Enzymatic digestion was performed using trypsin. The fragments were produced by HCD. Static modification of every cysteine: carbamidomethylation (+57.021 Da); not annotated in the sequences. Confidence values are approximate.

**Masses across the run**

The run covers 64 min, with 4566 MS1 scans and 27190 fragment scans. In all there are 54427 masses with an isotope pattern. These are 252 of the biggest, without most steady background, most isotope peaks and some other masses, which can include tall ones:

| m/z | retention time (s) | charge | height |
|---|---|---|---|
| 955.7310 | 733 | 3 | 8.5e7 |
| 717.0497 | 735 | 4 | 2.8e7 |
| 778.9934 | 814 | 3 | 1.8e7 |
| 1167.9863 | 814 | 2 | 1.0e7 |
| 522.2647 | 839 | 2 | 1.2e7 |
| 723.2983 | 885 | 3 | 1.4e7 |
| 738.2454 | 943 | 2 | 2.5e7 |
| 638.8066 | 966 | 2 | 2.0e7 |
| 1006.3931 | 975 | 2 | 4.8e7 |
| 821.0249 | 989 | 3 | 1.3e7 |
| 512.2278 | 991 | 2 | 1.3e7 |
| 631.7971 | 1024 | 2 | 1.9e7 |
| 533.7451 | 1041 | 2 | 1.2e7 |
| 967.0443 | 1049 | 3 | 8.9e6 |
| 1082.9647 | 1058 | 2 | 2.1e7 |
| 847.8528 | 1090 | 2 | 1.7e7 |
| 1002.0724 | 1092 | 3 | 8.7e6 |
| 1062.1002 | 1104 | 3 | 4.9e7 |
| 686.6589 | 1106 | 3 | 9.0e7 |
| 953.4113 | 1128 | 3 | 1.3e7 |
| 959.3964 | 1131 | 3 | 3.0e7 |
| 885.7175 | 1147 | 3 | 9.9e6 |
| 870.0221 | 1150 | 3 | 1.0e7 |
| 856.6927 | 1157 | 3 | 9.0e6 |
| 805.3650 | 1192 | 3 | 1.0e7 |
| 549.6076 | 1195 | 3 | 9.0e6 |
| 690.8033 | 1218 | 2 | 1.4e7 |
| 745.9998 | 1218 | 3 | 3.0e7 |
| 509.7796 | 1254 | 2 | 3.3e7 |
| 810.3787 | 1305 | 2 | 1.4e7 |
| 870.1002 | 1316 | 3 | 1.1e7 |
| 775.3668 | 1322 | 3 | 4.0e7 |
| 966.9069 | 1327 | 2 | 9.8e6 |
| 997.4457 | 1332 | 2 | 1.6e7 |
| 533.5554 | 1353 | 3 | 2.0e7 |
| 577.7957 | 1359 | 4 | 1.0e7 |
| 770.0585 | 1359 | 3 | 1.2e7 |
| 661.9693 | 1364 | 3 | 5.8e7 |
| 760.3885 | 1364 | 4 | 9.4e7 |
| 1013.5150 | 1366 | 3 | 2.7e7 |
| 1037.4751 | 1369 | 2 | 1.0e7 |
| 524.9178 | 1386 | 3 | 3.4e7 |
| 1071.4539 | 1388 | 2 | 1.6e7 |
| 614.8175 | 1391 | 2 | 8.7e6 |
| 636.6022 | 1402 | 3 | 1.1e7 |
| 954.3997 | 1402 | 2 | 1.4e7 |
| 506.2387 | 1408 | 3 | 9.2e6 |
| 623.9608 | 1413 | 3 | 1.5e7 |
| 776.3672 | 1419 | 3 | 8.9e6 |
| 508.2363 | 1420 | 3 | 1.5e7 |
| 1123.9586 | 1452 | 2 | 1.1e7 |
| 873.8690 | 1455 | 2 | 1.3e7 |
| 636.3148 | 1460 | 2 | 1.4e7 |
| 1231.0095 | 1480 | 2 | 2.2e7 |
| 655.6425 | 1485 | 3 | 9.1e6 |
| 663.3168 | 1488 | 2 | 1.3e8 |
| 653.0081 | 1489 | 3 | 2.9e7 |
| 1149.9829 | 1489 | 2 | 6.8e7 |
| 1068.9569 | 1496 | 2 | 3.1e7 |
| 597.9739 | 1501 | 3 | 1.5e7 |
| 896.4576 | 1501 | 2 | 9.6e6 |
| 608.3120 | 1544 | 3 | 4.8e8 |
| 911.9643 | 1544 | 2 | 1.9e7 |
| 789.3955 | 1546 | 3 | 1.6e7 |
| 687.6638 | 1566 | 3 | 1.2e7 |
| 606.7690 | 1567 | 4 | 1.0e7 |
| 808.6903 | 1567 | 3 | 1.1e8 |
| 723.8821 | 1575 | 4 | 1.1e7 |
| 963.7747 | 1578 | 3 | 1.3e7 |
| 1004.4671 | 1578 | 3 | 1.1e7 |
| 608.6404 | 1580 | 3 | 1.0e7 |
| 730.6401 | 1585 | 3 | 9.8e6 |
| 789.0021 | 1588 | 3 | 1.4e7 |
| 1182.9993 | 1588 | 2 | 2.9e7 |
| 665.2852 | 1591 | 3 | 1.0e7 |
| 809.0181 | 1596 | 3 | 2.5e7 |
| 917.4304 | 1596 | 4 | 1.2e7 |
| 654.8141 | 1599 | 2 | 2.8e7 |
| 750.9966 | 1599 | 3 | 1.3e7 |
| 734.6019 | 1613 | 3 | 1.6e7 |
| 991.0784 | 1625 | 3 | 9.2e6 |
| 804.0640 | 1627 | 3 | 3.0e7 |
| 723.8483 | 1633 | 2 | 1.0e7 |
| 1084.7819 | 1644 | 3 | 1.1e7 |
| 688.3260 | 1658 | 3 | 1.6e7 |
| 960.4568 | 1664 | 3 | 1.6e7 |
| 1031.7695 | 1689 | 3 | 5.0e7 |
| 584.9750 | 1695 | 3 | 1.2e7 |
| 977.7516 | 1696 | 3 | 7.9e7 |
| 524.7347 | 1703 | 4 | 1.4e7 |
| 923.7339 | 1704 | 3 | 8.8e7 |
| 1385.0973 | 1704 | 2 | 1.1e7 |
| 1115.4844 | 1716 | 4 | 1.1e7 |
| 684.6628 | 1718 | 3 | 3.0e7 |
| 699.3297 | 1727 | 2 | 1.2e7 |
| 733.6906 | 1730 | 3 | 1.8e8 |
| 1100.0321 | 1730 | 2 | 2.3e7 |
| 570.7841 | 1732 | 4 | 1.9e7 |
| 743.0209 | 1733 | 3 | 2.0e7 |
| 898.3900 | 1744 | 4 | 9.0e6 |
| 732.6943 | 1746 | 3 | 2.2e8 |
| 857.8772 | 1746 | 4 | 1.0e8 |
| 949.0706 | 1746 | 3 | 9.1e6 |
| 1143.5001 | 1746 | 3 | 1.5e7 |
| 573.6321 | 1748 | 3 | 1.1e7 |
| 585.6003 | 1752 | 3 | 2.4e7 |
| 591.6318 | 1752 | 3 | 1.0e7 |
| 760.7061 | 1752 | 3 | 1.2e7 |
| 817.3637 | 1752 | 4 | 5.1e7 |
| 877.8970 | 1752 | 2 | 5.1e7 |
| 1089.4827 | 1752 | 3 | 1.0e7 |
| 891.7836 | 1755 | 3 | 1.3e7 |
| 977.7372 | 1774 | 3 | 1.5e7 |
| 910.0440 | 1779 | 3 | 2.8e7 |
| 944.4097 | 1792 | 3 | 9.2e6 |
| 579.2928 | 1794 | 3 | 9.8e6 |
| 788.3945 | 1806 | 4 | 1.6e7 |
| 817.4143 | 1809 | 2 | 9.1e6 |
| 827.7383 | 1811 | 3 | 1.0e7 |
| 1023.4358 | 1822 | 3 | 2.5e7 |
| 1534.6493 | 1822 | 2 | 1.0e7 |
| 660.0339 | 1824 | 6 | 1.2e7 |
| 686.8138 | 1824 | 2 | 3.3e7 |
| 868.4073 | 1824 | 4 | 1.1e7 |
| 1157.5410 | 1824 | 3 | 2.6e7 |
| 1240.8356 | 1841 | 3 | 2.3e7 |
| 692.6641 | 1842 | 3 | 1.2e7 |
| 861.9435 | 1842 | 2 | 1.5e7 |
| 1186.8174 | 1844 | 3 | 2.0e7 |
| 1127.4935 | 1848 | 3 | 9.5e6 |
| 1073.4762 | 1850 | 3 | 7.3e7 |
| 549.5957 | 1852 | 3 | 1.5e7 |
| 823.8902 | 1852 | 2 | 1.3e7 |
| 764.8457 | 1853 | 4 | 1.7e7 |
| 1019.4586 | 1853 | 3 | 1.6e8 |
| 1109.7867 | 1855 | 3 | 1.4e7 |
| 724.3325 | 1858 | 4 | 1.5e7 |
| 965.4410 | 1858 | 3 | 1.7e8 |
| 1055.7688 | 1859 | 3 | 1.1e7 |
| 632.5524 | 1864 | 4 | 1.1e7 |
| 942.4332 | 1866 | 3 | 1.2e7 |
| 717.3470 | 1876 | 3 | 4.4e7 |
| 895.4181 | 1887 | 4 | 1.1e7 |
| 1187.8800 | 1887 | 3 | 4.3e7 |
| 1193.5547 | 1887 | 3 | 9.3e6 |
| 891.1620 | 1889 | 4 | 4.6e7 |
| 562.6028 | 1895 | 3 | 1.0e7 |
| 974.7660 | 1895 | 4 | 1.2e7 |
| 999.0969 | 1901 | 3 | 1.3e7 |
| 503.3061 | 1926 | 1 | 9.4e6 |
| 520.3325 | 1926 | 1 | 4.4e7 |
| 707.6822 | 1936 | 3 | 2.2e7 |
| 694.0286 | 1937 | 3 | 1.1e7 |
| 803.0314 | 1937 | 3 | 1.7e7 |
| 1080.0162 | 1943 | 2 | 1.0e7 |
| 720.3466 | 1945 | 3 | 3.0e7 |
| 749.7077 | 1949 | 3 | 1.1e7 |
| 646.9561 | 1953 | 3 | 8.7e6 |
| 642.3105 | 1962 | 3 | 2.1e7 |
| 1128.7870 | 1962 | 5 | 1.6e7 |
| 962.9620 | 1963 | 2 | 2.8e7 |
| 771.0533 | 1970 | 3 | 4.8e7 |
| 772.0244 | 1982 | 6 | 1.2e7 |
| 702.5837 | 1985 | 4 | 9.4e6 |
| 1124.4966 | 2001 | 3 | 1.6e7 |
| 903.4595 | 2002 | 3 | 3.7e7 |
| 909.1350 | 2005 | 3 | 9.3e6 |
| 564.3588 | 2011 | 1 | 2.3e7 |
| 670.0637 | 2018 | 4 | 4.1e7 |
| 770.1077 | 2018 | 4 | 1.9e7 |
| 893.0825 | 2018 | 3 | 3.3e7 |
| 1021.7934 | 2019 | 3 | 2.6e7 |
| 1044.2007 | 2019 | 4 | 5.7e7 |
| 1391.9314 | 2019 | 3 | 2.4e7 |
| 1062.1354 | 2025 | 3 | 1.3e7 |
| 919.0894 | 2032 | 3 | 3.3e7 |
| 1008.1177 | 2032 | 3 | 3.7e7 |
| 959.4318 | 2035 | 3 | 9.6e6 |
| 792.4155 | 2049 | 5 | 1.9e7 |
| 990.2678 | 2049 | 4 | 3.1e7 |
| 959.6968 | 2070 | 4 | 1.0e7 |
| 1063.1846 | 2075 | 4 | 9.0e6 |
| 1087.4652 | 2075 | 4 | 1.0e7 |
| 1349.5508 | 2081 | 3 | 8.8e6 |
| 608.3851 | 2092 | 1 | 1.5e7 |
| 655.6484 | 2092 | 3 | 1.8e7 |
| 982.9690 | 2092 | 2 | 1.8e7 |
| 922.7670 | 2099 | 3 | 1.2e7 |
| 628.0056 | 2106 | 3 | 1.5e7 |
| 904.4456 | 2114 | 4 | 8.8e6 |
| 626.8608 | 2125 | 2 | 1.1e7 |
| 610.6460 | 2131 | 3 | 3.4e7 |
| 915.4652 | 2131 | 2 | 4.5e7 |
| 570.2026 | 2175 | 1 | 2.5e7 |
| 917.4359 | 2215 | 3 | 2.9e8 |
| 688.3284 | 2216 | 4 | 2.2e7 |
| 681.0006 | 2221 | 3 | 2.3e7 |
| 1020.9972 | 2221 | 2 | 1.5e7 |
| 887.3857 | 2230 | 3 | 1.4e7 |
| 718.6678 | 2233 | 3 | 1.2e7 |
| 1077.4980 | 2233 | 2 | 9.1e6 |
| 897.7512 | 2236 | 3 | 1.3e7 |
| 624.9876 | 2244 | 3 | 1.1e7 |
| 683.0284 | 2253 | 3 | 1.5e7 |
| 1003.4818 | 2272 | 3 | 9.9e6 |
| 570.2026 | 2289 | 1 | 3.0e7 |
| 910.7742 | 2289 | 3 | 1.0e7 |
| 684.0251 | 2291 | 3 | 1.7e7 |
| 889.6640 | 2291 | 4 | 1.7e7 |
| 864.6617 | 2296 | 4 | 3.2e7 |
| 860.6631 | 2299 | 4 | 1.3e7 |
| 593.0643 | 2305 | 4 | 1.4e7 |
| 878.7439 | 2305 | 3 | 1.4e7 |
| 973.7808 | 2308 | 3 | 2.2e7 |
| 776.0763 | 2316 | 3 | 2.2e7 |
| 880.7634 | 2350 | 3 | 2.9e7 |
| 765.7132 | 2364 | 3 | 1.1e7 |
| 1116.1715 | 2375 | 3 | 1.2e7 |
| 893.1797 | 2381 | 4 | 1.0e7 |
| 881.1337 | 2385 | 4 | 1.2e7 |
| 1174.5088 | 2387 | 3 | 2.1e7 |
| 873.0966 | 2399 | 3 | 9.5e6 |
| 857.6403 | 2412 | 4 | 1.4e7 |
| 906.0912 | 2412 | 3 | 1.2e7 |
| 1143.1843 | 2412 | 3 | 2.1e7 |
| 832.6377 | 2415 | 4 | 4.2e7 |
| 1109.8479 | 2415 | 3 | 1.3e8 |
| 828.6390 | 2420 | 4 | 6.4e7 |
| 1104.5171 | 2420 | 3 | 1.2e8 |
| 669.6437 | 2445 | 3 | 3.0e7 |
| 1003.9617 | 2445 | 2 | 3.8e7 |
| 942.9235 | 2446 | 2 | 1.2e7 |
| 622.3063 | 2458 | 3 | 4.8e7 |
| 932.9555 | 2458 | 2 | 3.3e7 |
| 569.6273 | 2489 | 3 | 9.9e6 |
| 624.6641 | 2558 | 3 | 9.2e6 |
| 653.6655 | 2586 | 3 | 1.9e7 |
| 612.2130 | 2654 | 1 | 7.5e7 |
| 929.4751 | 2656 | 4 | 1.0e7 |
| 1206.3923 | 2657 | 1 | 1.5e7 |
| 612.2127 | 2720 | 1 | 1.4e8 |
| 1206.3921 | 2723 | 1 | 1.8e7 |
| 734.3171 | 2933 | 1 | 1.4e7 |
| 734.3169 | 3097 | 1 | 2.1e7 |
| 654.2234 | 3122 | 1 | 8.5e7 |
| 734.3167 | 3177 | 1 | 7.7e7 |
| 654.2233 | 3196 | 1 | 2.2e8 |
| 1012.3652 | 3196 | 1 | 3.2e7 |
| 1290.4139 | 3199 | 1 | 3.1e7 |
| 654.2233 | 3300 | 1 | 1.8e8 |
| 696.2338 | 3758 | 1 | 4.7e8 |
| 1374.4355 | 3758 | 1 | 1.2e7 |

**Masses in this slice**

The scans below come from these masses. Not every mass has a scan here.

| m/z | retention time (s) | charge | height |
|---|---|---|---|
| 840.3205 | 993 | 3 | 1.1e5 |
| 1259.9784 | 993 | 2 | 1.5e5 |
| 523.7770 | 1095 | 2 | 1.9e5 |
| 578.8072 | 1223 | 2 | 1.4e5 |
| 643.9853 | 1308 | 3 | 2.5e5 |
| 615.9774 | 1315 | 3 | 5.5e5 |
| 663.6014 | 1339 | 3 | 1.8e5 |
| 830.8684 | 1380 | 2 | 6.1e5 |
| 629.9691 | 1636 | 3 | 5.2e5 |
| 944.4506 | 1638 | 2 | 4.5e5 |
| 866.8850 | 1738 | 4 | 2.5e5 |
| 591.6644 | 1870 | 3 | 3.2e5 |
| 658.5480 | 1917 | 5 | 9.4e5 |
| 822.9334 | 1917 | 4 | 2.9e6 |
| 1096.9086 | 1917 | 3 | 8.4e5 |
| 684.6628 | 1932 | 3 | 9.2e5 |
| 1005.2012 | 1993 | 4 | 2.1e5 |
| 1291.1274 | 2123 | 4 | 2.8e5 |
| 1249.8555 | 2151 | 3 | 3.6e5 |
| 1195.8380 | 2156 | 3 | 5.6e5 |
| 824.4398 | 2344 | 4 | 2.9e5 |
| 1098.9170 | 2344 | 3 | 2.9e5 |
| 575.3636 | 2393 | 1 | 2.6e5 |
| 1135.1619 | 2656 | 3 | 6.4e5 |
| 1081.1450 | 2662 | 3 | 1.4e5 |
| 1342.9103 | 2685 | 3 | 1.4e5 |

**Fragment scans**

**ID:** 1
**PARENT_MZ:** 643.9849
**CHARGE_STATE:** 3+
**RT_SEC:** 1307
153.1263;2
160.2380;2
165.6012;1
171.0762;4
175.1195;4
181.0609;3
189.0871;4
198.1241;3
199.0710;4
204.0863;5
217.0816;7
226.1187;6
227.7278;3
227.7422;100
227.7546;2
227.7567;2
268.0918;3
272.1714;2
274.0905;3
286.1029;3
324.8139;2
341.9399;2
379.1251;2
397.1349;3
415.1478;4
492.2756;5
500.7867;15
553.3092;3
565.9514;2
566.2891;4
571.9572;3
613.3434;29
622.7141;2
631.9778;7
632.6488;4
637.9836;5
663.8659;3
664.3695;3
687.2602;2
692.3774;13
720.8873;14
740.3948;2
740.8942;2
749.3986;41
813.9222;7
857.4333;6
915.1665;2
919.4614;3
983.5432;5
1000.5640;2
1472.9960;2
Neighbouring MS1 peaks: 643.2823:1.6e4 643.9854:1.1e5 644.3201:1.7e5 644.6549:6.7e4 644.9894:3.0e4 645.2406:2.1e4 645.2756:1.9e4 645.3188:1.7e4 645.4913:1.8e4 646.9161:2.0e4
Peak identities: y1 +R 175.1195; y2 +P 272.1714; y5 +PPS 553.3092; y9 1000.5640; y9++ 500.7867; y11++ +PQ 613.3434; y12++ +T 663.8659; y13++ +G 692.3774; y14++ +G 720.8873; y15++ +G 749.3986; y16++ +E 813.9222; y17++ +S 857.4333; y17+++ 571.9572; b2 +ES 217.0816; y9-NH3 983.5432; y9-NH3++ 492.2756; y15-H2O++ 740.3948; b2-H2O 199.0710; b3-H2O 286.1029; b4-H2O 415.1478; b8-H2O 687.2602; a2 189.0871; precursor-H2O+++ 637.9836; int(PQ-CO) 198.1241; int(PQ) 226.1187; y12++ M+1 664.3695; y15-H2O++ M+1 740.8942
Peptide: ESSEGGGTPQPPPRPPSPR
Certainty: almost certain
Alternative assignments: none close

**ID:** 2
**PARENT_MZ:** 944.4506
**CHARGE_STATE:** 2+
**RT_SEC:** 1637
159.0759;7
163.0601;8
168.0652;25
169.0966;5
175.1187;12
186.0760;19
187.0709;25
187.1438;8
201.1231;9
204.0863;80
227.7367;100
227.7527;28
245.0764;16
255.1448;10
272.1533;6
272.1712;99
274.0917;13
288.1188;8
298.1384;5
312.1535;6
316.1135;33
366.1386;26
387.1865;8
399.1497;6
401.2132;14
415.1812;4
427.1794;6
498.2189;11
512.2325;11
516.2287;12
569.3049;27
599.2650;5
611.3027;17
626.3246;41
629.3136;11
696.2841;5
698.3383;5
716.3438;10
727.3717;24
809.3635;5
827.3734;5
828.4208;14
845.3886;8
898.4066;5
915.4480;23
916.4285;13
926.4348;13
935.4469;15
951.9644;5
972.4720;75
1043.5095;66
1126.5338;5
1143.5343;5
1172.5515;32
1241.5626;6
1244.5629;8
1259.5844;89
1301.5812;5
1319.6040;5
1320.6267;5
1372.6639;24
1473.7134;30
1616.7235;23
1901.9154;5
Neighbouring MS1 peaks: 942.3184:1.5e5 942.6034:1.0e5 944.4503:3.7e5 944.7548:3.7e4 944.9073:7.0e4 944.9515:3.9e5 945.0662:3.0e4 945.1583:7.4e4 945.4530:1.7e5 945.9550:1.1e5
Peak identities: y1 +R 175.1187; y2 +P 272.1712; y3 +E 401.2132; y5 +PA 569.3049; y6 +G 626.3246; y7 +T 727.3717; y8 +T 828.4208; y9 +S 915.4480; y10 +G 972.4720; y11 +A 1043.5095; y12 +E 1172.5515; y13 +S 1259.5844; y14 +L 1372.6639; y15 +T 1473.7134; b2 +AD 187.0709; b3 +E 316.1135; b4 +V 415.1812; b5 +T 516.2287; b6 +L 629.3136; b7 +S 716.3438; b8 +E 845.3886; b9 +A 916.4285; b14 1319.6040; b17 +PAE 1616.7235; y2-NH3 255.1448; y13-H2O 1241.5626; b5-H2O 498.2189; b6-H2O 611.3027; b7-H2O 698.3383; b8-H2O 827.3734; b9-H2O 898.4066; b13-H2O 1244.5629; b14-H2O 1301.5812; a2 159.0759; a3 288.1188; a4 387.1865; precursor-H2O++ 935.4469; int(PA) 169.0966; int(VT) 201.1231; int(DE) 245.0764; int(PAE) 298.1384
Peptide: ADEVTLSEAGSTTGPAEPR
Certainty: almost certain
Alternative assignments: none close

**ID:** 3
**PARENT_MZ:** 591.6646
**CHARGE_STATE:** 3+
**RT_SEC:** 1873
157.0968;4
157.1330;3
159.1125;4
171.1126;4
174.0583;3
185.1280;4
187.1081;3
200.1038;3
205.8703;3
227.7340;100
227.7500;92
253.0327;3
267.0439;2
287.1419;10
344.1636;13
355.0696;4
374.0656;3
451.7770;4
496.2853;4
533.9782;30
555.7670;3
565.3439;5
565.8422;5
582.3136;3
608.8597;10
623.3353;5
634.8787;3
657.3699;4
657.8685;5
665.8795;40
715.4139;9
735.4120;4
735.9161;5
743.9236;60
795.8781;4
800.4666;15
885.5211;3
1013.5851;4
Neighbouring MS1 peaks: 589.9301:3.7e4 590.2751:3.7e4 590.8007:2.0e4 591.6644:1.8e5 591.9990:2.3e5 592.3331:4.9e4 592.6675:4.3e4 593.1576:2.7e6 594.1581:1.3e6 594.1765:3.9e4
Peak identities: y8++ 451.7770; y10++ +VQ 565.3439; y11++ +S 608.8597; y12++ +N 665.8795; y13++ +V 715.4139; y14++ +G 743.9236; y14+++ 496.2853; y15++ +I 800.4666; y15+++ 533.9782; b1 +[Acetyl]-M 174.0583; b2 +I 287.1419; b3 +G 344.1636; y8-NH3 885.5211; y9-NH3 1013.5851; y12-NH3++ 657.3699; y14-NH3++ 735.4120; y10++ M+1 565.8422; y12-NH3++ M+1 657.8685; y14-NH3++ M+1 735.9161
Peptide: [Acetyl]-MIGVNSVQSASKVRVR
Certainty: highly likely
Alternative assignments: none close

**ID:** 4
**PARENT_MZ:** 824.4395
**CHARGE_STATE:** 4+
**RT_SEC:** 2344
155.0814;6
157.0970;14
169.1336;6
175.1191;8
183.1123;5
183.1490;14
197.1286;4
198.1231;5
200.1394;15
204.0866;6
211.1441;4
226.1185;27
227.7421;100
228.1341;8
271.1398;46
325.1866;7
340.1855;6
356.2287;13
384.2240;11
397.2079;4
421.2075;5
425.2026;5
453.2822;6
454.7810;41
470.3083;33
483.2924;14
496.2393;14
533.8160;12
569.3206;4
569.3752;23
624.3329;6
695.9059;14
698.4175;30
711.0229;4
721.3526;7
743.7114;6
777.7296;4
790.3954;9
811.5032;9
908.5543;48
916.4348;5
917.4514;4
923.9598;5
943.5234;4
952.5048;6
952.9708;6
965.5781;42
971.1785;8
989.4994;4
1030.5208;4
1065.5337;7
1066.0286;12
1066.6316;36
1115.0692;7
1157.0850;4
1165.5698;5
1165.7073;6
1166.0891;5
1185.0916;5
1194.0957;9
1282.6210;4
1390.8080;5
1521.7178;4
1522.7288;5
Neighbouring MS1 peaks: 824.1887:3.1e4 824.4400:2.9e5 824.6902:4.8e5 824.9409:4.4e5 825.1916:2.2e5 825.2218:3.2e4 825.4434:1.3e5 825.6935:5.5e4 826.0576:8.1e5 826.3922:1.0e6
Peak identities: y1 +R 175.1191; y4 +PVV 470.3083; y5 +V 569.3752; y6 +E 698.4175; y7 +I 811.5032; y8 +P 908.5543; y8++ 454.7810; y9 +G 965.5781; y9++ 483.2924; y10 +T 1066.6316; y10++ 533.8160; y13 +PQV 1390.8080; y13++ 695.9059; y18++ 943.5234; y28+++ 971.1785; b2 +GV 157.0970; b3 +N 271.1398; b4 +I 384.2240; b11 989.4994; b18++ 917.4514; b19++ +A 952.9708; b21++ +PQ 1065.5337; b22++ +V 1115.0692; b24++ +TG 1194.0957; y3-NH3 356.2287; y4-NH3 453.2822; b24-H2O++ 1185.0916; int(GP) 155.0814; int(VP-CO) 169.1336; int(PI-CO) 183.1490; int(VP) 197.1286; int(PQ-CO) 198.1231; int(NI-CO) 200.1394; int(PI) 211.1441; int(PQ) 226.1185; int(NI) 228.1341; int(PQV) 325.1866; int(PIE) 340.1855; int(GPIE) 397.2079; int(YEK) 421.2075; int(PPTE) 425.2026; int(PPTEA) 496.2393; b21++ M+1 1066.0286
Peptide: GVNIGGAGSYIYEKPPTEAPQVTGPIEVPVVR
Certainty: almost certain
Alternative assignments: none close

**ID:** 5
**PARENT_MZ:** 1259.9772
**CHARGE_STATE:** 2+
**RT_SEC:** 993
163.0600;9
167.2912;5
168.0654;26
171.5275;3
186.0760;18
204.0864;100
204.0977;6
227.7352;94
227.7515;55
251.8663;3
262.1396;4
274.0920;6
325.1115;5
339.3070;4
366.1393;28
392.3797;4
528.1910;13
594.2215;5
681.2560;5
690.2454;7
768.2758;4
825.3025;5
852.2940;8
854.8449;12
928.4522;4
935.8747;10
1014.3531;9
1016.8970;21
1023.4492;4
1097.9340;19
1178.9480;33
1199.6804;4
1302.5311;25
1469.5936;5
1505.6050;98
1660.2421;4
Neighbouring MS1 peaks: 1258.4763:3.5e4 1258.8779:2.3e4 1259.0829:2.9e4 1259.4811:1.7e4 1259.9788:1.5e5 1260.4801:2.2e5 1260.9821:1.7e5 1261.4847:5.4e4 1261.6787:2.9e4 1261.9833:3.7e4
Peak identities: y2 +DK 262.1396; y5 +CGD 594.2215; y6 +S 681.2560; y7 +S 768.2758; y8 +G 825.3025; oxonium HexNAc-2H2O 168.0654; oxonium HexNAc-H2O 186.0760; oxonium HexNAc 204.0864; oxonium HexHexNAc 366.1393; oxonium Hex2HexNAc 528.1910; Y2++ 854.8449; Y3++ 935.8747; Y4++ 1016.8970; Y5++ 1097.9340; Y0 1302.5311; Y1 1505.6050
Peptide: VTYN[Glycan:HexNAc2Hex5]GSSCGDDK
Certainty: highly likely
Alternative assignments: none close

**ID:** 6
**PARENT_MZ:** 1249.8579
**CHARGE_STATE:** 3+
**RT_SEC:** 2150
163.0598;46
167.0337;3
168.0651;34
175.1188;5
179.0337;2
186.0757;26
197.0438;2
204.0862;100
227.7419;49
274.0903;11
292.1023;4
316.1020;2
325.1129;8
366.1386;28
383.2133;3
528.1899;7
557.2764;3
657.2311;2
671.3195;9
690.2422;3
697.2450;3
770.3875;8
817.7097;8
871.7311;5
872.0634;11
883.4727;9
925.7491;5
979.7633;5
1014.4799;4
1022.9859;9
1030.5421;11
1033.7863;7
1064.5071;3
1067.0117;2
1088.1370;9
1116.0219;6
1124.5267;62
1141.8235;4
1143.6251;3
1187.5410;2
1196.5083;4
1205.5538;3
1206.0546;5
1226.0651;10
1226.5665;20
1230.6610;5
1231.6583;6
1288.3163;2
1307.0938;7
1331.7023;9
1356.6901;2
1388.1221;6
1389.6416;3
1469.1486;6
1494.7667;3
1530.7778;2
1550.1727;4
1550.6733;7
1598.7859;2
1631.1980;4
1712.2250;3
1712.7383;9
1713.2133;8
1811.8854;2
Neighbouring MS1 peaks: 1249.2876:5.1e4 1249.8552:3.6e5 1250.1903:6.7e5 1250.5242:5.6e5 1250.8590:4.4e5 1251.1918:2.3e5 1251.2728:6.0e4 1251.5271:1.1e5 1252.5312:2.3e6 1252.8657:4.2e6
Peak identities: y1 +R 175.1188; y3 +AH 383.2133; y5 +SS 557.2764; y6 +N 671.3195; y7 +V 770.3875; y8 +L 883.4727; y9 +F 1030.5421; y10 +L 1143.6251; y11 +S 1230.6610; y12 +T 1331.7023; y13 +Y 1494.7667; b6-NH3 697.2450; oxonium HexNAc-2H2O 168.0651; oxonium HexNAc-H2O 186.0757; oxonium HexNAc 204.0862; oxonium HexHexNAc 366.1386; oxonium Hex2HexNAc 528.1899; Y2+++ 817.7097; Y3+++ 871.7311; Y4+++ 925.7491; Y5+++ 979.7633; Y0++ 1022.9859; Y1++ 1124.5267; Y2++ 1226.0651; Y3++ 1307.0938; Y4++ 1388.1221; Y5++ 1469.1486; Y3+++ M+1 872.0634; Y2++ M+1 1226.5665; y11 M+1 1231.6583
Peptide: DGTYNYTSLFLVNSSAHR with an N-glycan of about 1703 Da, composition not settled
Certainty: highly likely
Alternative assignments: none close

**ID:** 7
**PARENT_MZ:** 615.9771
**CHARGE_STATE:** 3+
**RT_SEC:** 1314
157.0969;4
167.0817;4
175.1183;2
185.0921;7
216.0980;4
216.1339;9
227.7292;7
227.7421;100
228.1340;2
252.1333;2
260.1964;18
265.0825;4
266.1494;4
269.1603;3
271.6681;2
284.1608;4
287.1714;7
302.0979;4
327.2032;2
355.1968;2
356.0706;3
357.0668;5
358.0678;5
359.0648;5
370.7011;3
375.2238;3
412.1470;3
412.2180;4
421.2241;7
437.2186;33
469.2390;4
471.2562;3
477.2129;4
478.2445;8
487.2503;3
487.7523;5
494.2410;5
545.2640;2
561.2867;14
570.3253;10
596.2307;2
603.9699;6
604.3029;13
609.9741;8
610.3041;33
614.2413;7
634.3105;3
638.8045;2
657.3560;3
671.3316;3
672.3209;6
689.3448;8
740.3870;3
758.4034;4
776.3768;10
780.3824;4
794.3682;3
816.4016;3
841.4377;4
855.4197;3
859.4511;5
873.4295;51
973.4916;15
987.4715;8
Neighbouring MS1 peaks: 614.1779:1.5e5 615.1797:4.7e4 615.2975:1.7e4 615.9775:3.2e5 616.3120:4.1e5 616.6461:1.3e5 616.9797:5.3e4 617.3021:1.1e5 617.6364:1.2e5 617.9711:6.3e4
Peak identities: y2 +LK 260.1964; y3 +D 375.2238; y5 +GE 561.2867; y6 +Q 689.3448; y7 +S 776.3768; y8 +P 873.4295; y8++ 437.2186; y9 +N 987.4715; y9++ 494.2410; y12++ +STT 638.8045; y15++ +PSV 780.3824; b2 +SK 216.1339; b3 +A 287.1714; b5 +PS 471.2562; b6 +V 570.3253; b7 +S 657.3560; b8 +T 758.4034; b9 +T 859.4511; b10 +N 973.4916; b10++ 487.2503; y6-H2O 671.3316; y6-NH3 672.3209; y8-H2O 855.4197; b3-H2O 269.1603; b8-H2O 740.3870; b8-H2O++ 370.7011; b9-H2O 841.4377; b9-H2O++ 421.2241; b10-H2O++ 478.2445; b13-H2O++ 634.3105; precursor-H2O+++ 609.9741; precursor-NH3+++ 610.3041; int(PS-CO) 157.0969; int(PS-H2O) 167.0817; int(PS) 185.0921; int(TN) 216.0980; int(PSV-H2O) 266.1494; int(PSV) 284.1608; int(GED) 302.0979; int(APSV) 355.1968; int(PSQGED) 614.2413
Peptide: SKAPSVSTTNPSQGEDLK
Certainty: almost certain
Alternative assignments: none close

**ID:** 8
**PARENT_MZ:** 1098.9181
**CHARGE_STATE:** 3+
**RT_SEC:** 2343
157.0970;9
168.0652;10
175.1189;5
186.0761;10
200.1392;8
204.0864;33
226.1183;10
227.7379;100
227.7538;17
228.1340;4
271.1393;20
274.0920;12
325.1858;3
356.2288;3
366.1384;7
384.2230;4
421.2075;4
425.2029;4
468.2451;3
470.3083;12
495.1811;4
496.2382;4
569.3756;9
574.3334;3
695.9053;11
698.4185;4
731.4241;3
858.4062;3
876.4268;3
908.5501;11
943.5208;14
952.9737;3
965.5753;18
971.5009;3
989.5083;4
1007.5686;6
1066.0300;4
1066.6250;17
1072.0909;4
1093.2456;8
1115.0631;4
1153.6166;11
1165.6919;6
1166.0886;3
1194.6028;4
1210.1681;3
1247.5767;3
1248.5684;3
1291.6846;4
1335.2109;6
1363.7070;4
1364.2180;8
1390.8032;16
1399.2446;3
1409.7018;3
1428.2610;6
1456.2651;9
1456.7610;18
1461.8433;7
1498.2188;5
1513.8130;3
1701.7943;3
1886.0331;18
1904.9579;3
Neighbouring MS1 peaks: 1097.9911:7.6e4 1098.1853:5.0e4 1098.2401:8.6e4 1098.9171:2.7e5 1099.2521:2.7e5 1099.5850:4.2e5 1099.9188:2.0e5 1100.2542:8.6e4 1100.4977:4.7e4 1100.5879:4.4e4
Same neutral mass as scan 4, at another charge and at about the same time. The peaks in common include that scan's y5, y6, y8, y9, y10, y13, y13++ and y18++.
Peak identities: y1 +R 175.1189; y4 +PVV 470.3083; y5 +V 569.3756; y6 +E 698.4185; y8 +PI 908.5501; y9 +G 965.5753; y10 +T 1066.6250; y11 +V 1165.6919; y13 +PQ 1390.8032; y13++ 695.9053; y14 +A 1461.8433; y14++ 731.4241; y18 1886.0331; y18++ 943.5208; y19++ +K 1007.5686; y20++ +E 1072.0909; y21++ +Y 1153.6166; y22++ +I 1210.1681; y23++ +Y 1291.6846; y24++ +S 1335.2109; y26++ +AG 1399.2446; y28++ +GG 1456.2651; b2 +GV 157.0970; b3 +N 271.1393; b4 +I 384.2230; b10 876.4268; b11 +I 989.5083; b14 +YEK 1409.7018; b19++ 952.9737; b22++ +PQV 1115.0631; y3-NH3 356.2288; b10-H2O 858.4062; b11-H2O 971.5009; precursor-NH3+++ 1093.2456; int(NI-CO) 200.1392; int(PQ) 226.1183; int(NI) 228.1340; int(PQV) 325.1858; int(YEK) 421.2075; int(PPTE) 425.2029; int(PPTEA) 496.2382; y28++ M+1 1456.7610
Peptide: GVNIGGAGSYIYEKPPTEAPQVTGPIEVPVVR
Certainty: almost certain
Alternative assignments: none close

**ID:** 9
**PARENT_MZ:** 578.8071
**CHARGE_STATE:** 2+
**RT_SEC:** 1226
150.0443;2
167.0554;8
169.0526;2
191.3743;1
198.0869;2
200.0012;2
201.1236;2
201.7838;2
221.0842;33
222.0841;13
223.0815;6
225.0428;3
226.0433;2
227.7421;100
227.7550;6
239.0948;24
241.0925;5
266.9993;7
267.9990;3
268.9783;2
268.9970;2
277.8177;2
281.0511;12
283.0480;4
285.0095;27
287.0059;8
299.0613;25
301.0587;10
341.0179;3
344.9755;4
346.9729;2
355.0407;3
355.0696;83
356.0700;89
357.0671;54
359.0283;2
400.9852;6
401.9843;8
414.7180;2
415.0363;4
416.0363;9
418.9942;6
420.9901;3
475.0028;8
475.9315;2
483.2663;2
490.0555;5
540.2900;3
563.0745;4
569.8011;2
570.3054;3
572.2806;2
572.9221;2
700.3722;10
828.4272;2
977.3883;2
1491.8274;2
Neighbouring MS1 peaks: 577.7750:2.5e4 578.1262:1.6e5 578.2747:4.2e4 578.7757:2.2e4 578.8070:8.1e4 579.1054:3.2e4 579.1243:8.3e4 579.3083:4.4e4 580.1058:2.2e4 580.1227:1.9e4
Peak identities: y7 700.3722; y8 +Q 828.4272; y8++ 414.7180; b2-H2O 198.0869; precursor-H2O++ 569.8011; precursor-H2O++ M+1 570.3054
Peptide: QSIQPGSAVNR
Certainty: about even
Alternative assignments: none close

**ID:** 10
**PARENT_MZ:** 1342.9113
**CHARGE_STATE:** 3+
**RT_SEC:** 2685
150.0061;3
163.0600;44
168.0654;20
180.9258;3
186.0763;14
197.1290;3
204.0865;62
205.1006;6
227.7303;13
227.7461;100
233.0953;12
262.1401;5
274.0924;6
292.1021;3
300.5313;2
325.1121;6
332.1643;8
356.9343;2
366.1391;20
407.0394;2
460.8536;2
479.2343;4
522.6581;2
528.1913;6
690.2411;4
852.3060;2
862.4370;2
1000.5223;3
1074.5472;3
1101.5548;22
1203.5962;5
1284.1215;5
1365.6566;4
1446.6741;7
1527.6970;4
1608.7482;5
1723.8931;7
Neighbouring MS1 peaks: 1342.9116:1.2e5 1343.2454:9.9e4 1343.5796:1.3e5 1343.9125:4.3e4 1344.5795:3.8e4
Peak identities: y2 +DK 262.1401; b2 +TM 233.0953; b3 +V 332.1643; b4 +F 479.2343; a2 205.1006; oxonium HexNAc-2H2O 168.0654; oxonium HexNAc-H2O 186.0763; oxonium HexNAc 204.0865; oxonium HexHexNAc 366.1391; oxonium Hex2HexNAc 528.1913; Y1++ 1101.5548; Y3++ 1284.1215; int(PV) 197.1290
Peptide: TMVFPVMYLNESVLIDK, glycosylated (about 2027 Da of glycan, composition uncertain), taking the precursor as the M+1 isotope peak
Certainty: highly likely
Alternative assignments: none close

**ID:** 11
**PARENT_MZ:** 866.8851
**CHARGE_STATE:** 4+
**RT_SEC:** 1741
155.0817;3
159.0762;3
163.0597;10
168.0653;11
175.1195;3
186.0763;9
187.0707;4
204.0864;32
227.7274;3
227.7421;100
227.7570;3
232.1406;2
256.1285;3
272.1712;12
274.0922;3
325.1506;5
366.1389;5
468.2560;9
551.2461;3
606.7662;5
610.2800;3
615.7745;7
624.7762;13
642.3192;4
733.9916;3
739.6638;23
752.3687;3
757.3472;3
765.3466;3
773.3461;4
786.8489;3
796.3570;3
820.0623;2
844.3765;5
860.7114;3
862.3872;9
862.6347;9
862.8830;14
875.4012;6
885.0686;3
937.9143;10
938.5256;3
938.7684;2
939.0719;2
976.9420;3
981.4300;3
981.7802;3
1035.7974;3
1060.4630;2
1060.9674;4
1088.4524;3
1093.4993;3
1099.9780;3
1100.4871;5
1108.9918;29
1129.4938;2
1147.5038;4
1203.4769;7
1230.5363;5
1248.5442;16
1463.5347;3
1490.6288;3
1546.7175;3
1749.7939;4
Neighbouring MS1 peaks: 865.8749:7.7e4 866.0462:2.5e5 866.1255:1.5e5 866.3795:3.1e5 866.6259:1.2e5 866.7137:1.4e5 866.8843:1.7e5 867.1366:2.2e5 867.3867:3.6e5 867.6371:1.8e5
Peak identities: y4 468.2560; y6 +SS 642.3192; y7 +D 757.3472; y8 +S 844.3765; y10 +ED 1088.4524; y11 +D 1203.4769; y14 +SSL 1490.6288; y18++ 937.9143; y19++ +S 981.4300; y21++ +GT 1060.4630; y22++ +P 1108.9918; y22+++ 739.6638; y23+++ +T 773.3461; y33+++ 1093.4993; b2 +GE 187.0707; b12 1147.5038; b13 +T 1248.5442; b13++ 624.7762; y22-H2O++ 1099.9780; y22-NH3++ 1100.4871; b12-H2O 1129.4938; b13-H2O 1230.5363; b13-H2O++ 615.7745; b17-H2O++ 786.8489; a2 159.0762; precursor-H2O++++ 862.3872; precursor-NH3++++ 862.6347; int(TPG) 256.1285; precursor-NH3++++ M+1 862.8830; y21++ M+1 1060.9674
Peptide: GEGSSSLHASSFTPGTSPTSVSSLDEDSDSSPSHK
Certainty: highly likely
Alternative assignments: none close

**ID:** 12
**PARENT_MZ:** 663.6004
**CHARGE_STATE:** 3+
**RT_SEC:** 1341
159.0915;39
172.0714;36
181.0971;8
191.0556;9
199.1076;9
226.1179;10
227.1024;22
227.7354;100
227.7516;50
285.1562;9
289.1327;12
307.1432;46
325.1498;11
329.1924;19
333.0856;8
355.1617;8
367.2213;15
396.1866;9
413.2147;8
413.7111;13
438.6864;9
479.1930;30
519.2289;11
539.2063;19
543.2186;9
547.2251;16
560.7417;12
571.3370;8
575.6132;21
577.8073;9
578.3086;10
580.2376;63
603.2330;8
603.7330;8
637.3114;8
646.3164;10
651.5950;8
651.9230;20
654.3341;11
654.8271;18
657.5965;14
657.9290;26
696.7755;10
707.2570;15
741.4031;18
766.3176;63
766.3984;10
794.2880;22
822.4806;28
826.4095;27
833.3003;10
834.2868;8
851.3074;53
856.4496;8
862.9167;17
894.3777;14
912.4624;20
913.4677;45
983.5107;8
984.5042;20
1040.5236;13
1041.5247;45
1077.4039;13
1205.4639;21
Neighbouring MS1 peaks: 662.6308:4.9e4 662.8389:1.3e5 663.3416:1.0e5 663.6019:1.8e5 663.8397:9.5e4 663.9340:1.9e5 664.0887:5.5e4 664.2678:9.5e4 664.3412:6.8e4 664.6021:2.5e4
Peak identities: y2 +CK 307.1432; y4 +GD 479.1930; y5 +T 580.2376; y6 +W 766.3176; y7 +Q 894.3777; y9++ +PE 560.7417; b2 +EP 227.1024; y2-H2O 289.1327; y7-H2O++ 438.6864; b5-H2O 547.2251; b6-H2O 707.2570; b7-H2O 794.2880; b8-H2O 851.3074; b10-H2O 1077.4039; b10-H2O++ 539.2063; b11-H2O 1205.4639; b11-H2O++ 603.2330; b11-NH3++ 603.7330; a2 199.1076; precursor-H2O+++ 657.5965; precursor-NH3+++ 657.9290; int(GDC) 333.0856; int(PEQ) 355.1617; imm(W) 159.0915
Peptide: EPNSHCSGPEQWTGDCK
Certainty: highly likely
Alternative assignments: none close
Likely co-fragmented peptide: GNLGAGNGNLQGPR, 2+, precursor 662.84. Ions: b2 172.0714; b3 285.1562; y3 329.1924; b5 413.2147; y7 741.4031; y9 912.4624; y11 1040.5236

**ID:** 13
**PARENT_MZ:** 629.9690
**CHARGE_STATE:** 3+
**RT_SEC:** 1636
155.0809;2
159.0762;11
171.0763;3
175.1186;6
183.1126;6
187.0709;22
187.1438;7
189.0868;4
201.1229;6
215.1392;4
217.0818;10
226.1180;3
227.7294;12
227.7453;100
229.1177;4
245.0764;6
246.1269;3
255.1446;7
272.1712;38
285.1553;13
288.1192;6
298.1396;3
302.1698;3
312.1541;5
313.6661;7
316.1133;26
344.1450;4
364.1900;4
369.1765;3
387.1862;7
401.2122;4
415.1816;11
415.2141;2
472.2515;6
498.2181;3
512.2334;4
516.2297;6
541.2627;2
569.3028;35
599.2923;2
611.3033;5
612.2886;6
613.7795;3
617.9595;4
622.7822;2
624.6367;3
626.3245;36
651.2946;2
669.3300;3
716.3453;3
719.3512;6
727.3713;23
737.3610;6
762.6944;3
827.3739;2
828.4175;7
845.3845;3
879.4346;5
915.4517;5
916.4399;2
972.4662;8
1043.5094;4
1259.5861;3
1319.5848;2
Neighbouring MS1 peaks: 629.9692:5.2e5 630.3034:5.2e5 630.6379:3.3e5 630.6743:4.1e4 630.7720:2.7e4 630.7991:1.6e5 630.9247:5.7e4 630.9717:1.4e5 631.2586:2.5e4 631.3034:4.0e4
The same neutral mass as scan 2, in a different charge state and at about the same time. The peaks in common include that scan's y5, y6, y7, y8, y9, y10, y11 and y13.
Peak identities: y1 +R 175.1186; y2 +P 272.1712; y3 +E 401.2122; y4 +A 472.2515; y5 +P 569.3028; y5++ 285.1553; y6 +G 626.3245; y6++ 313.6661; y7 +T 727.3713; y7++ 364.1900; y8 +T 828.4175; y9 +S 915.4517; y10 +G 972.4662; y11 +A 1043.5094; y13 +SE 1259.5861; y15++ +TL 737.3610; b2 +AD 187.0709; b3 +E 316.1133; b4 +V 415.1816; b5 +T 516.2297; b7 +LS 716.3453; b8 +E 845.3845; b14 1319.5848; y2-NH3 255.1446; b5-H2O 498.2181; b6-H2O 611.3033; b8-H2O 827.3739; a2 159.0762; a3 288.1192; a4 387.1862; int(GP) 155.0809; int(ST-H2O) 171.0763; int(VT-H2O) 183.1126; int(TL-CO) 187.1438; int(ST) 189.0868; int(VT) 201.1229; int(TL) 215.1392; int(SE) 217.0818; int(GPA) 226.1180; int(EV) 229.1177; int(DE) 245.0764; int(PAE) 298.1396; int(TLS) 302.1698; int(DEV) 344.1450
Peptide: ADEVTLSEAGSTTGPAEPR
Certainty: almost certain
Alternative assignments: none close

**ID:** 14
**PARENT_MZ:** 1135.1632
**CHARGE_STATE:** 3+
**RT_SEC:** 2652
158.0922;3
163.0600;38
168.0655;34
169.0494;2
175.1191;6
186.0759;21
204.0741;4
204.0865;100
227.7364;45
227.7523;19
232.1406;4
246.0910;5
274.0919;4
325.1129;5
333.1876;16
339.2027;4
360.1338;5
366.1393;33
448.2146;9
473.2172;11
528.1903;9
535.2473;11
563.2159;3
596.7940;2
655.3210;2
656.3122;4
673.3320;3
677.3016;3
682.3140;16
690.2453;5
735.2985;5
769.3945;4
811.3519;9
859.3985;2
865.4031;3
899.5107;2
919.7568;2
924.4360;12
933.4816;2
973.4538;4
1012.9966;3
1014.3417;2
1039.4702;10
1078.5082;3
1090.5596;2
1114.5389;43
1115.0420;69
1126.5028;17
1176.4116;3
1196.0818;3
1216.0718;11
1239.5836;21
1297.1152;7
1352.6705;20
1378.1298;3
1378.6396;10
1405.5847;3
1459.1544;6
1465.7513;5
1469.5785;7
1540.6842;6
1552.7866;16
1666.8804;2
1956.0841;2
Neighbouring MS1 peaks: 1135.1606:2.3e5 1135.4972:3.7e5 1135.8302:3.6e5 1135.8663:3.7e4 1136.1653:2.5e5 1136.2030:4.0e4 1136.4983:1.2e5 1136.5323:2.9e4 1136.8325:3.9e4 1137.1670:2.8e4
Peak identities: y1 +R 175.1191; y2 +G 232.1406; y3 +T 333.1876; y4 +D 448.2146; y5 +S 535.2473; y6 +F 682.3140; y7 +E 811.3519; y8 +L 924.4360; y9 +D 1039.4702; y10 +S 1126.5028; y11 +L 1239.5836; y12 +L 1352.6705; y13 +I 1465.7513; y14 +S 1552.7866; b2 +MN 246.0910; b3 +N 360.1338; b4 +I 473.2172; b6 +SI 673.3320; b8 +LL 899.5107; y1-NH3 158.0922; b6-H2O 655.3210; b6-NH3 656.3122; b7-NH3 769.3945; oxonium HexNAc-2H2O 168.0655; oxonium HexNAc-H2O 186.0759; oxonium HexNAc 204.0865; oxonium HexHexNAc 366.1393; oxonium Hex2HexNAc 528.1903; Y0++ 1012.9966; Y1++ 1114.5389; Y2++ 1216.0718; Y3++ 1297.1152; Y4++ 1378.1298; Y5++ 1459.1544; Y1++ M+1 1115.0420; Y4++ M+1 1378.6396
Peptide: MNNISILLSDLEFSDTGR plus an N-glycan near 1378 Da; its composition is open
Certainty: highly likely
Alternative assignments: none close

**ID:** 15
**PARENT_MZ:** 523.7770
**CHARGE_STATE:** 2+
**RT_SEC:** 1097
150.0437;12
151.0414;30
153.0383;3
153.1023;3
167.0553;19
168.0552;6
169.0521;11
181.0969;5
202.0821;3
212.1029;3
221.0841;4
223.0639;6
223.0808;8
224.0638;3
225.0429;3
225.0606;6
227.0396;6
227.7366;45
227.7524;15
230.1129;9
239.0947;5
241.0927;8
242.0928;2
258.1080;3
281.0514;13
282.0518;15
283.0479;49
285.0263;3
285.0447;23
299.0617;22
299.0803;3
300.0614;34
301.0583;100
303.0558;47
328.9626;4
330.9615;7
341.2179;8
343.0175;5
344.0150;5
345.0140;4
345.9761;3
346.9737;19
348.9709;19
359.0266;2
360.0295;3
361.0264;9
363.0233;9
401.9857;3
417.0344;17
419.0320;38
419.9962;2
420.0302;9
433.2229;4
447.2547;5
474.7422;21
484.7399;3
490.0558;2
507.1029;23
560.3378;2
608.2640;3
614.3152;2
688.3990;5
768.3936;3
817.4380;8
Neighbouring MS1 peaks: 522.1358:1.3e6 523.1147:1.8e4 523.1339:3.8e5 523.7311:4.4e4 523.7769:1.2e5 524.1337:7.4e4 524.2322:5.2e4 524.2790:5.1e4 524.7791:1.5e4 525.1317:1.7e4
Peak identities: y4 447.2547; y5 +I 560.3378; y6 +Q 688.3990; y7 +E 817.4380; b2 +TQ 230.1129; b2-H2O 212.1029
Peptide: TQEQISNVK
Certainty: highly likely
Alternative assignments: none close

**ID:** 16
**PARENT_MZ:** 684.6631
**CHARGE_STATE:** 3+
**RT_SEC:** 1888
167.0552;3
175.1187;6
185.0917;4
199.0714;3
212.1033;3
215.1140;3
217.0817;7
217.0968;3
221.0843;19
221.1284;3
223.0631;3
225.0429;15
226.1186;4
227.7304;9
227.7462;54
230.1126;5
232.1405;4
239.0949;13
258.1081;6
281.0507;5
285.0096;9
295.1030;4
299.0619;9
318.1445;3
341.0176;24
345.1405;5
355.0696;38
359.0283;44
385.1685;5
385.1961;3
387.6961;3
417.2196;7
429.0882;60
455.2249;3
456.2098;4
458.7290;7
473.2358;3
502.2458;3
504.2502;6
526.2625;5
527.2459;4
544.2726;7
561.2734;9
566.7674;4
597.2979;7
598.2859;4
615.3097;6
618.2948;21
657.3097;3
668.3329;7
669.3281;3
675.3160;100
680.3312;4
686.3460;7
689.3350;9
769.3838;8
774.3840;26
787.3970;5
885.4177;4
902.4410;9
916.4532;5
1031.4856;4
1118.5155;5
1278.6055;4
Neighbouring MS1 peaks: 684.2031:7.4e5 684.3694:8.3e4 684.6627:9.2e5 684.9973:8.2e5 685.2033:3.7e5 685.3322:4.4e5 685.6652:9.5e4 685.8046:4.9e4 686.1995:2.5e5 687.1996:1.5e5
Peak identities: y1 +R 175.1187; y2 +G 232.1405; y5 +GGA 417.2196; y6 +S 504.2502; y7 +G 561.2734; y8 +G 618.2948; y9 +G 675.3160; y10 +V 774.3840; y10++ 387.6961; y11 +Q 902.4410; y12 +E 1031.4856; y13 +S 1118.5155; b2 +QT 230.1126; b5 +TAA 473.2358; b6 +A 544.2726; b7 +A 615.3097; b8 +A 686.3460; b9 +T 787.3970; b13 1278.6055; y2-NH3 215.1140; y9-H2O 657.3097; y11-NH3 885.4177; b2-H2O 212.1033; b4-NH3 385.1685; b5-H2O 455.2249; b5-NH3 456.2098; b6-H2O 526.2625; b6-NH3 527.2459; b7-H2O 597.2979; b7-NH3 598.2859; b8-H2O 668.3329; b9-H2O 769.3838; b10-H2O 916.4532; int(SE-H2O) 199.0714; int(SE) 217.0817; int(EQ) 258.1081; int(SEQ) 345.1405
Peptide: QTTAAAAATFSEQVGGGSGGAGR
Certainty: almost certain
Alternative assignments: none close

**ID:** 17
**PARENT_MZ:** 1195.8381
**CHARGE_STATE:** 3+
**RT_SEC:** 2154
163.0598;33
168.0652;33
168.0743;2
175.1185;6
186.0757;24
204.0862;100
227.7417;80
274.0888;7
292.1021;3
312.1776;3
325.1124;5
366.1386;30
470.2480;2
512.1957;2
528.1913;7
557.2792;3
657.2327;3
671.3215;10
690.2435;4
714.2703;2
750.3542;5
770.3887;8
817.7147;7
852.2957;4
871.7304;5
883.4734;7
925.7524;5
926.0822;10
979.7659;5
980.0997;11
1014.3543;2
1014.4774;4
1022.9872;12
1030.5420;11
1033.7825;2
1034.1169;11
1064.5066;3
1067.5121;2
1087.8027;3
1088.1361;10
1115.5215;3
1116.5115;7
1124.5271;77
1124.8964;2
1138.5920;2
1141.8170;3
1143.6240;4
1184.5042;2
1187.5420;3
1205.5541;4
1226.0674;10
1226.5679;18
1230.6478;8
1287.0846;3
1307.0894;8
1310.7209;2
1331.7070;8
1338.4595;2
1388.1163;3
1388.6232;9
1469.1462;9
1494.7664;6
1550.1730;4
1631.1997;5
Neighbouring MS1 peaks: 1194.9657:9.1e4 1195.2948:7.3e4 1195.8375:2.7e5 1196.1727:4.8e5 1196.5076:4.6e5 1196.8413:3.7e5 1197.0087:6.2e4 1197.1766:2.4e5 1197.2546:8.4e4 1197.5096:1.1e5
Peak identities: y1 +R 175.1185; y2 +H 312.1776; y4 +SA 470.2480; y5 +S 557.2792; y6 +N 671.3215; y7 +V 770.3887; y8 +L 883.4734; y9 +F 1030.5420; y10 +L 1143.6240; y11 +S 1230.6478; y12 +T 1331.7070; y13 +Y 1494.7664; b6 714.2703; oxonium HexNAc-2H2O 168.0652; oxonium HexNAc-H2O 186.0757; oxonium HexNAc 204.0862; oxonium HexHexNAc 366.1386; oxonium Hex2HexNAc 528.1913; Y2+++ 817.7147; Y3+++ 871.7304; Y4+++ 925.7524; Y5+++ 979.7659; Y0++ 1022.9872; Y1++ 1124.5271; Y2++ 1226.0674; Y3++ 1307.0894; Y4++ 1388.1163; Y5++ 1469.1462; Y4+++ M+1 926.0822; Y5+++ M+1 980.0997; Y2++ M+1 1226.5679
Peptide: DGTYNYTSLFLVNSSAHR with an N-glycan of about 1541 Da, composition not settled
Certainty: highly likely
Alternative assignments: none close

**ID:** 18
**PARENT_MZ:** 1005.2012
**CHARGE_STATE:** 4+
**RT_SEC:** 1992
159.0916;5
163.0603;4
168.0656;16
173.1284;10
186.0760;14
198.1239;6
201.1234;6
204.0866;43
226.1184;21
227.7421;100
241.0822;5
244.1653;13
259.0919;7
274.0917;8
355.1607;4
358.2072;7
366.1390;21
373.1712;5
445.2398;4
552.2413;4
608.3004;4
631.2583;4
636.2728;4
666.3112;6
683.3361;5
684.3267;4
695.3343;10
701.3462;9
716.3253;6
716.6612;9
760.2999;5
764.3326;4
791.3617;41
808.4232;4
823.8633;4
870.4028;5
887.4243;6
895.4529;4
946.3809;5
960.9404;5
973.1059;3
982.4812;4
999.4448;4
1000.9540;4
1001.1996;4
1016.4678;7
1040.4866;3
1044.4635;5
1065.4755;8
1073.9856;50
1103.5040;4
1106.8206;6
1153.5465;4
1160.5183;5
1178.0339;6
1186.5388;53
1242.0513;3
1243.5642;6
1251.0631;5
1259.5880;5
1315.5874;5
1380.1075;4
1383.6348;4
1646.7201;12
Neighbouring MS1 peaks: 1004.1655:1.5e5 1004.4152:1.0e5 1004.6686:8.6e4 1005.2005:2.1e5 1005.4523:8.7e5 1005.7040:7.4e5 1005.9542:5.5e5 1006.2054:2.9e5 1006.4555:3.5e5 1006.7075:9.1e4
Peak identities: y2 +PK 244.1653; y3 +N 358.2072; y4 +S 445.2398; y5 +Y 608.3004; y6 +S 695.3343; y7 +L 808.4232; y8 +S 895.4529; y9 +S 982.4812; y11 +GN 1153.5465; y13 +TE 1383.6348; y18++ 960.9404; y20++ +PE 1073.9856; y20+++ 716.3253; y22++ +PQ 1186.5388; y22+++ 791.3617; y23++ +E 1251.0631; y24++ +E 1315.5874; y25++ +E 1380.1075; y29+++ 1044.4635; b2 +SL 201.1234; b7 701.3462; b8 +W 887.4243; b9 +E 1016.4678; b10 +S 1103.5040; b11 +G 1160.5183; b12 +V 1259.5880; b15 +EEE 1646.7201; y20-NH3++ 1065.4755; y22-NH3++ 1178.0339; y23-H2O++ 1242.0513; b7-H2O 683.3361; b7-NH3 684.3267; b8-NH3 870.4028; b9-NH3 999.4448; a2 173.1284; precursor-NH3++++ 1000.9540; int(PQ-CO) 198.1239; int(PQ) 226.1184; int(EE-H2O) 241.0822; int(EE) 259.0919; int(EPQ) 355.1607; int(ESGV) 373.1712; int(PESGQH) 636.2728; imm(W) 159.0916; y20+++ M+1 716.6612; precursor-NH3++++ M+1 1001.1996
Peptide: SLNDGTLWESGVEEEPQPESGQHQTEGNSSLSYSNPK
Certainty: almost certain
Alternative assignments: none close

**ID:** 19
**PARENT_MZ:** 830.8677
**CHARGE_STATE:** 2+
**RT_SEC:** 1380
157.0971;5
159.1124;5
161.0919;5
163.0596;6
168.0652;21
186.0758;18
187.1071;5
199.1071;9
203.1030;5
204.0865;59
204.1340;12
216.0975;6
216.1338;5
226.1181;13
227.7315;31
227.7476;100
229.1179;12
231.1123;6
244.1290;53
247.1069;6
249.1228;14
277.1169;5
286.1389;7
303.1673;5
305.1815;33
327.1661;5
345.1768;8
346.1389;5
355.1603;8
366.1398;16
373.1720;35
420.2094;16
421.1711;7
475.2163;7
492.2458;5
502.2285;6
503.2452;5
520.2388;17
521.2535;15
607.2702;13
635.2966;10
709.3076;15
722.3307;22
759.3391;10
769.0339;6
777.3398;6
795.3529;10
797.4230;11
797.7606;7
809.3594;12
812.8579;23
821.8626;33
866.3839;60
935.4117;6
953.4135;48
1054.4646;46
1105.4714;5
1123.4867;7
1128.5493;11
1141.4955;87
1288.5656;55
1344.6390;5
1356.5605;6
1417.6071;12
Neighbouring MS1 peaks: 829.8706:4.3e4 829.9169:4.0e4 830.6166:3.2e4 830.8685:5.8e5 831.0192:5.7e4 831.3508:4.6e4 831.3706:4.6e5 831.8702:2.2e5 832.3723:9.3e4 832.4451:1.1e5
Peak identities: y3 +SAK 305.1815; y9 866.3839; y10 +S 953.4135; b7 795.3529; b13 1356.5605; y10-H2O 935.4117; b7-H2O 777.3398; a3 303.1673; precursor-H2O++ 821.8626
Peptide: TQTVYDSDSQSGSSAK
Certainty: about even
Alternative assignments: none close

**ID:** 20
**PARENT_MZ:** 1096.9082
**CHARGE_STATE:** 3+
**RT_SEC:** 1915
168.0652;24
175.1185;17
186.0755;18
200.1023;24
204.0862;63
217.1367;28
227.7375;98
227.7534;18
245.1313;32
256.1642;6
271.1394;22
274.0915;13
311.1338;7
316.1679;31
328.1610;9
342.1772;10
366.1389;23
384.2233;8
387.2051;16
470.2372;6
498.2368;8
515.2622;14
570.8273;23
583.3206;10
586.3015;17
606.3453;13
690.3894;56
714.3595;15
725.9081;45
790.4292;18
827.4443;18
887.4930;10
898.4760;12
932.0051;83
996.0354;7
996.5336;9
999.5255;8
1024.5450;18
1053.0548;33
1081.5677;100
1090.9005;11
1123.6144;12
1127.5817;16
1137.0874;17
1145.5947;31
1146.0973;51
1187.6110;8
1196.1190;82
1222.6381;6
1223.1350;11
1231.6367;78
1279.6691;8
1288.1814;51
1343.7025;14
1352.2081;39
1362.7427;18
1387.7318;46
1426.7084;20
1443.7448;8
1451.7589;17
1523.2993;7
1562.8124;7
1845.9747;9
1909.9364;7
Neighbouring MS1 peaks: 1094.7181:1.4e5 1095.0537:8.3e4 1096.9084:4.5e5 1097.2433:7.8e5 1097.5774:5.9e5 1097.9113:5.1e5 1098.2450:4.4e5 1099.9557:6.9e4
Peak identities: y1 +R 175.1185; y8 887.4930; y10++ +PR 570.8273; y11++ +A 606.3453; y13++ +PA 690.3894; y14++ +A 725.9081; y18++ 932.0051; y19++ +Q 996.0354; y20++ +G 1024.5450; y21++ +G 1053.0548; y22++ +G 1081.5677; y23++ +Q 1145.5947; y24++ +T 1196.1190; y25++ +A 1231.6367; y26++ +L 1288.1814; y27++ +Q 1352.2081; y28++ +A 1387.7318; y29++ +Q 1451.7589; b2 +ML 245.1313; b3 +A 316.1679; b4 +A 387.2051; b5 +Q 515.2622; b6 +A 586.3015; b7 +Q 714.3595; b8 +L 827.4443; b9 +A 898.4760; b10 +T 999.5255; b11 +Q 1127.5817; b15 1426.7084; b20 1909.9364; y10-NH3 1123.6144; y13-NH3 1362.7427; y15-NH3 1562.8124; y18-NH3 1845.9747; y23-NH3++ 1137.0874; y24-NH3++ 1187.6110; y25-H2O++ 1222.6381; y25-NH3++ 1223.1350; y26-NH3++ 1279.6691; y27-NH3++ 1343.7025; b5-NH3 498.2368; a2 217.1367; precursor-H2O+++ 1090.9005; int(AQ) 200.1023; int(LAA) 256.1642; int(AAQ) 271.1394; int(QAQ) 328.1610; int(AAQA) 342.1772; int(LAAQ) 384.2233; y19++ M+1 996.5336; y23++ M+1 1146.0973
Peptide: MLAAQAQLATQGGGQPSVEAPAAPRPTATQLTR
Certainty: almost certain
Alternative assignments: none close

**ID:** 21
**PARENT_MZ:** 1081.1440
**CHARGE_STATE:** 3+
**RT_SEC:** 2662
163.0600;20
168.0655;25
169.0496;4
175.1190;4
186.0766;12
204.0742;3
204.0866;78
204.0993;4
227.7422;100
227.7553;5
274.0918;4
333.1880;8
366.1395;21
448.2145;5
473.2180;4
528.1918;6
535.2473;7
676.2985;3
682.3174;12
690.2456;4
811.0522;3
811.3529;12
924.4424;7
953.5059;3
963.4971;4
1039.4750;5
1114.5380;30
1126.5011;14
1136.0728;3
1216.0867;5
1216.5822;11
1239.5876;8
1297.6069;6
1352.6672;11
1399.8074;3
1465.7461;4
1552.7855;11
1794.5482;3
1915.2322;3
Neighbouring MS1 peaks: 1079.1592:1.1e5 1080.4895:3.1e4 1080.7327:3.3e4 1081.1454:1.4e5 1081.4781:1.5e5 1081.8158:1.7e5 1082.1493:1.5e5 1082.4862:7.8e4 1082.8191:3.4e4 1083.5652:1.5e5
Peak identities: y1 +R 175.1190; y3 +TG 333.1880; y4 +D 448.2145; y5 +S 535.2473; y6 +F 682.3174; y7 +E 811.3529; y8 +L 924.4424; y9 +D 1039.4750; y10 +S 1126.5011; y11 +L 1239.5876; y12 +L 1352.6672; y13 +I 1465.7461; y14 +S 1552.7855; b4 473.2180; oxonium HexNAc-2H2O 168.0655; oxonium HexNAc-H2O 186.0766; oxonium HexNAc 204.0866; oxonium HexHexNAc 366.1395; oxonium Hex2HexNAc 528.1918; Y2+++ 811.0522; Y1++ 1114.5380; Y2++ 1216.0867; Y2++ M+1 1216.5822
Peptide: MNN[Glycan:HexNAc2Hex5]ISILLSDLEFSDTGR
Certainty: highly likely
Alternative assignments: none close

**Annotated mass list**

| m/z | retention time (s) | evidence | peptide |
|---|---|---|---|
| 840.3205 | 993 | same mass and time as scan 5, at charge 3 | VTYN[Glycan:HexNAc2Hex5]GSSCGDDK |
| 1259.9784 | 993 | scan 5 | VTYN[Glycan:HexNAc2Hex5]GSSCGDDK |
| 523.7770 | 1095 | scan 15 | TQEQISNVK |
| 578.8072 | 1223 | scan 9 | QSIQPGSAVNR (uncertain) |
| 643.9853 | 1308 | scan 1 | ESSEGGGTPQPPPRPPSPR |
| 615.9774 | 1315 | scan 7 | SKAPSVSTTNPSQGEDLK |
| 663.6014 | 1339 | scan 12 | EPNSHCSGPEQWTGDCK |
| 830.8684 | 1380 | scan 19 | TQTVYDSDSQSGSSAK (uncertain) |
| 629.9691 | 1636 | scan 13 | ADEVTLSEAGSTTGPAEPR |
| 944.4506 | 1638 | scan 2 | ADEVTLSEAGSTTGPAEPR |
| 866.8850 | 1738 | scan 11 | GEGSSSLHASSFTPGTSPTSVSSLDEDSDSSPSHK |
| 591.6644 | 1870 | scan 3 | [Acetyl]-MIGVNSVQSASKVRVR |
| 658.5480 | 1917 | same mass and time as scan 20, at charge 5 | MLAAQAQLATQGGGQPSVEAPAAPRPTATQLTR |
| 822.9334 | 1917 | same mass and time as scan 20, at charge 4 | MLAAQAQLATQGGGQPSVEAPAAPRPTATQLTR |
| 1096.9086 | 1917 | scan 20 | MLAAQAQLATQGGGQPSVEAPAAPRPTATQLTR |
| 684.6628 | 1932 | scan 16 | QTTAAAAATFSEQVGGGSGGAGR |
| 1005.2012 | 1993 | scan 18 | SLNDGTLWESGVEEEPQPESGQHQTEGNSSLSYSNPK |
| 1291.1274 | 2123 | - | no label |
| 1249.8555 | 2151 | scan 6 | DGTYNYTSLFLVNSSAHR, glycosylated (about 1703 Da of glycan, composition uncertain) |
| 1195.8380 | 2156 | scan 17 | DGTYNYTSLFLVNSSAHR, glycosylated (about 1541 Da of glycan, composition uncertain) |
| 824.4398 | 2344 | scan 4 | GVNIGGAGSYIYEKPPTEAPQVTGPIEVPVVR |
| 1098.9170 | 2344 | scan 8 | GVNIGGAGSYIYEKPPTEAPQVTGPIEVPVVR |
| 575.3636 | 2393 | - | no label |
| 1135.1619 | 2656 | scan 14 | MNNISILLSDLEFSDTGR carrying about 1378 Da of N-glycan of unsettled composition |
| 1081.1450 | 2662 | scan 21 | MNN[Glycan:HexNAc2Hex5]ISILLSDLEFSDTGR |
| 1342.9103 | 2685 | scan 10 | TMVFPVMYLNESVLIDK, glycosylated (about 2027 Da of glycan, composition uncertain), taking the precursor as the M+1 isotope peak |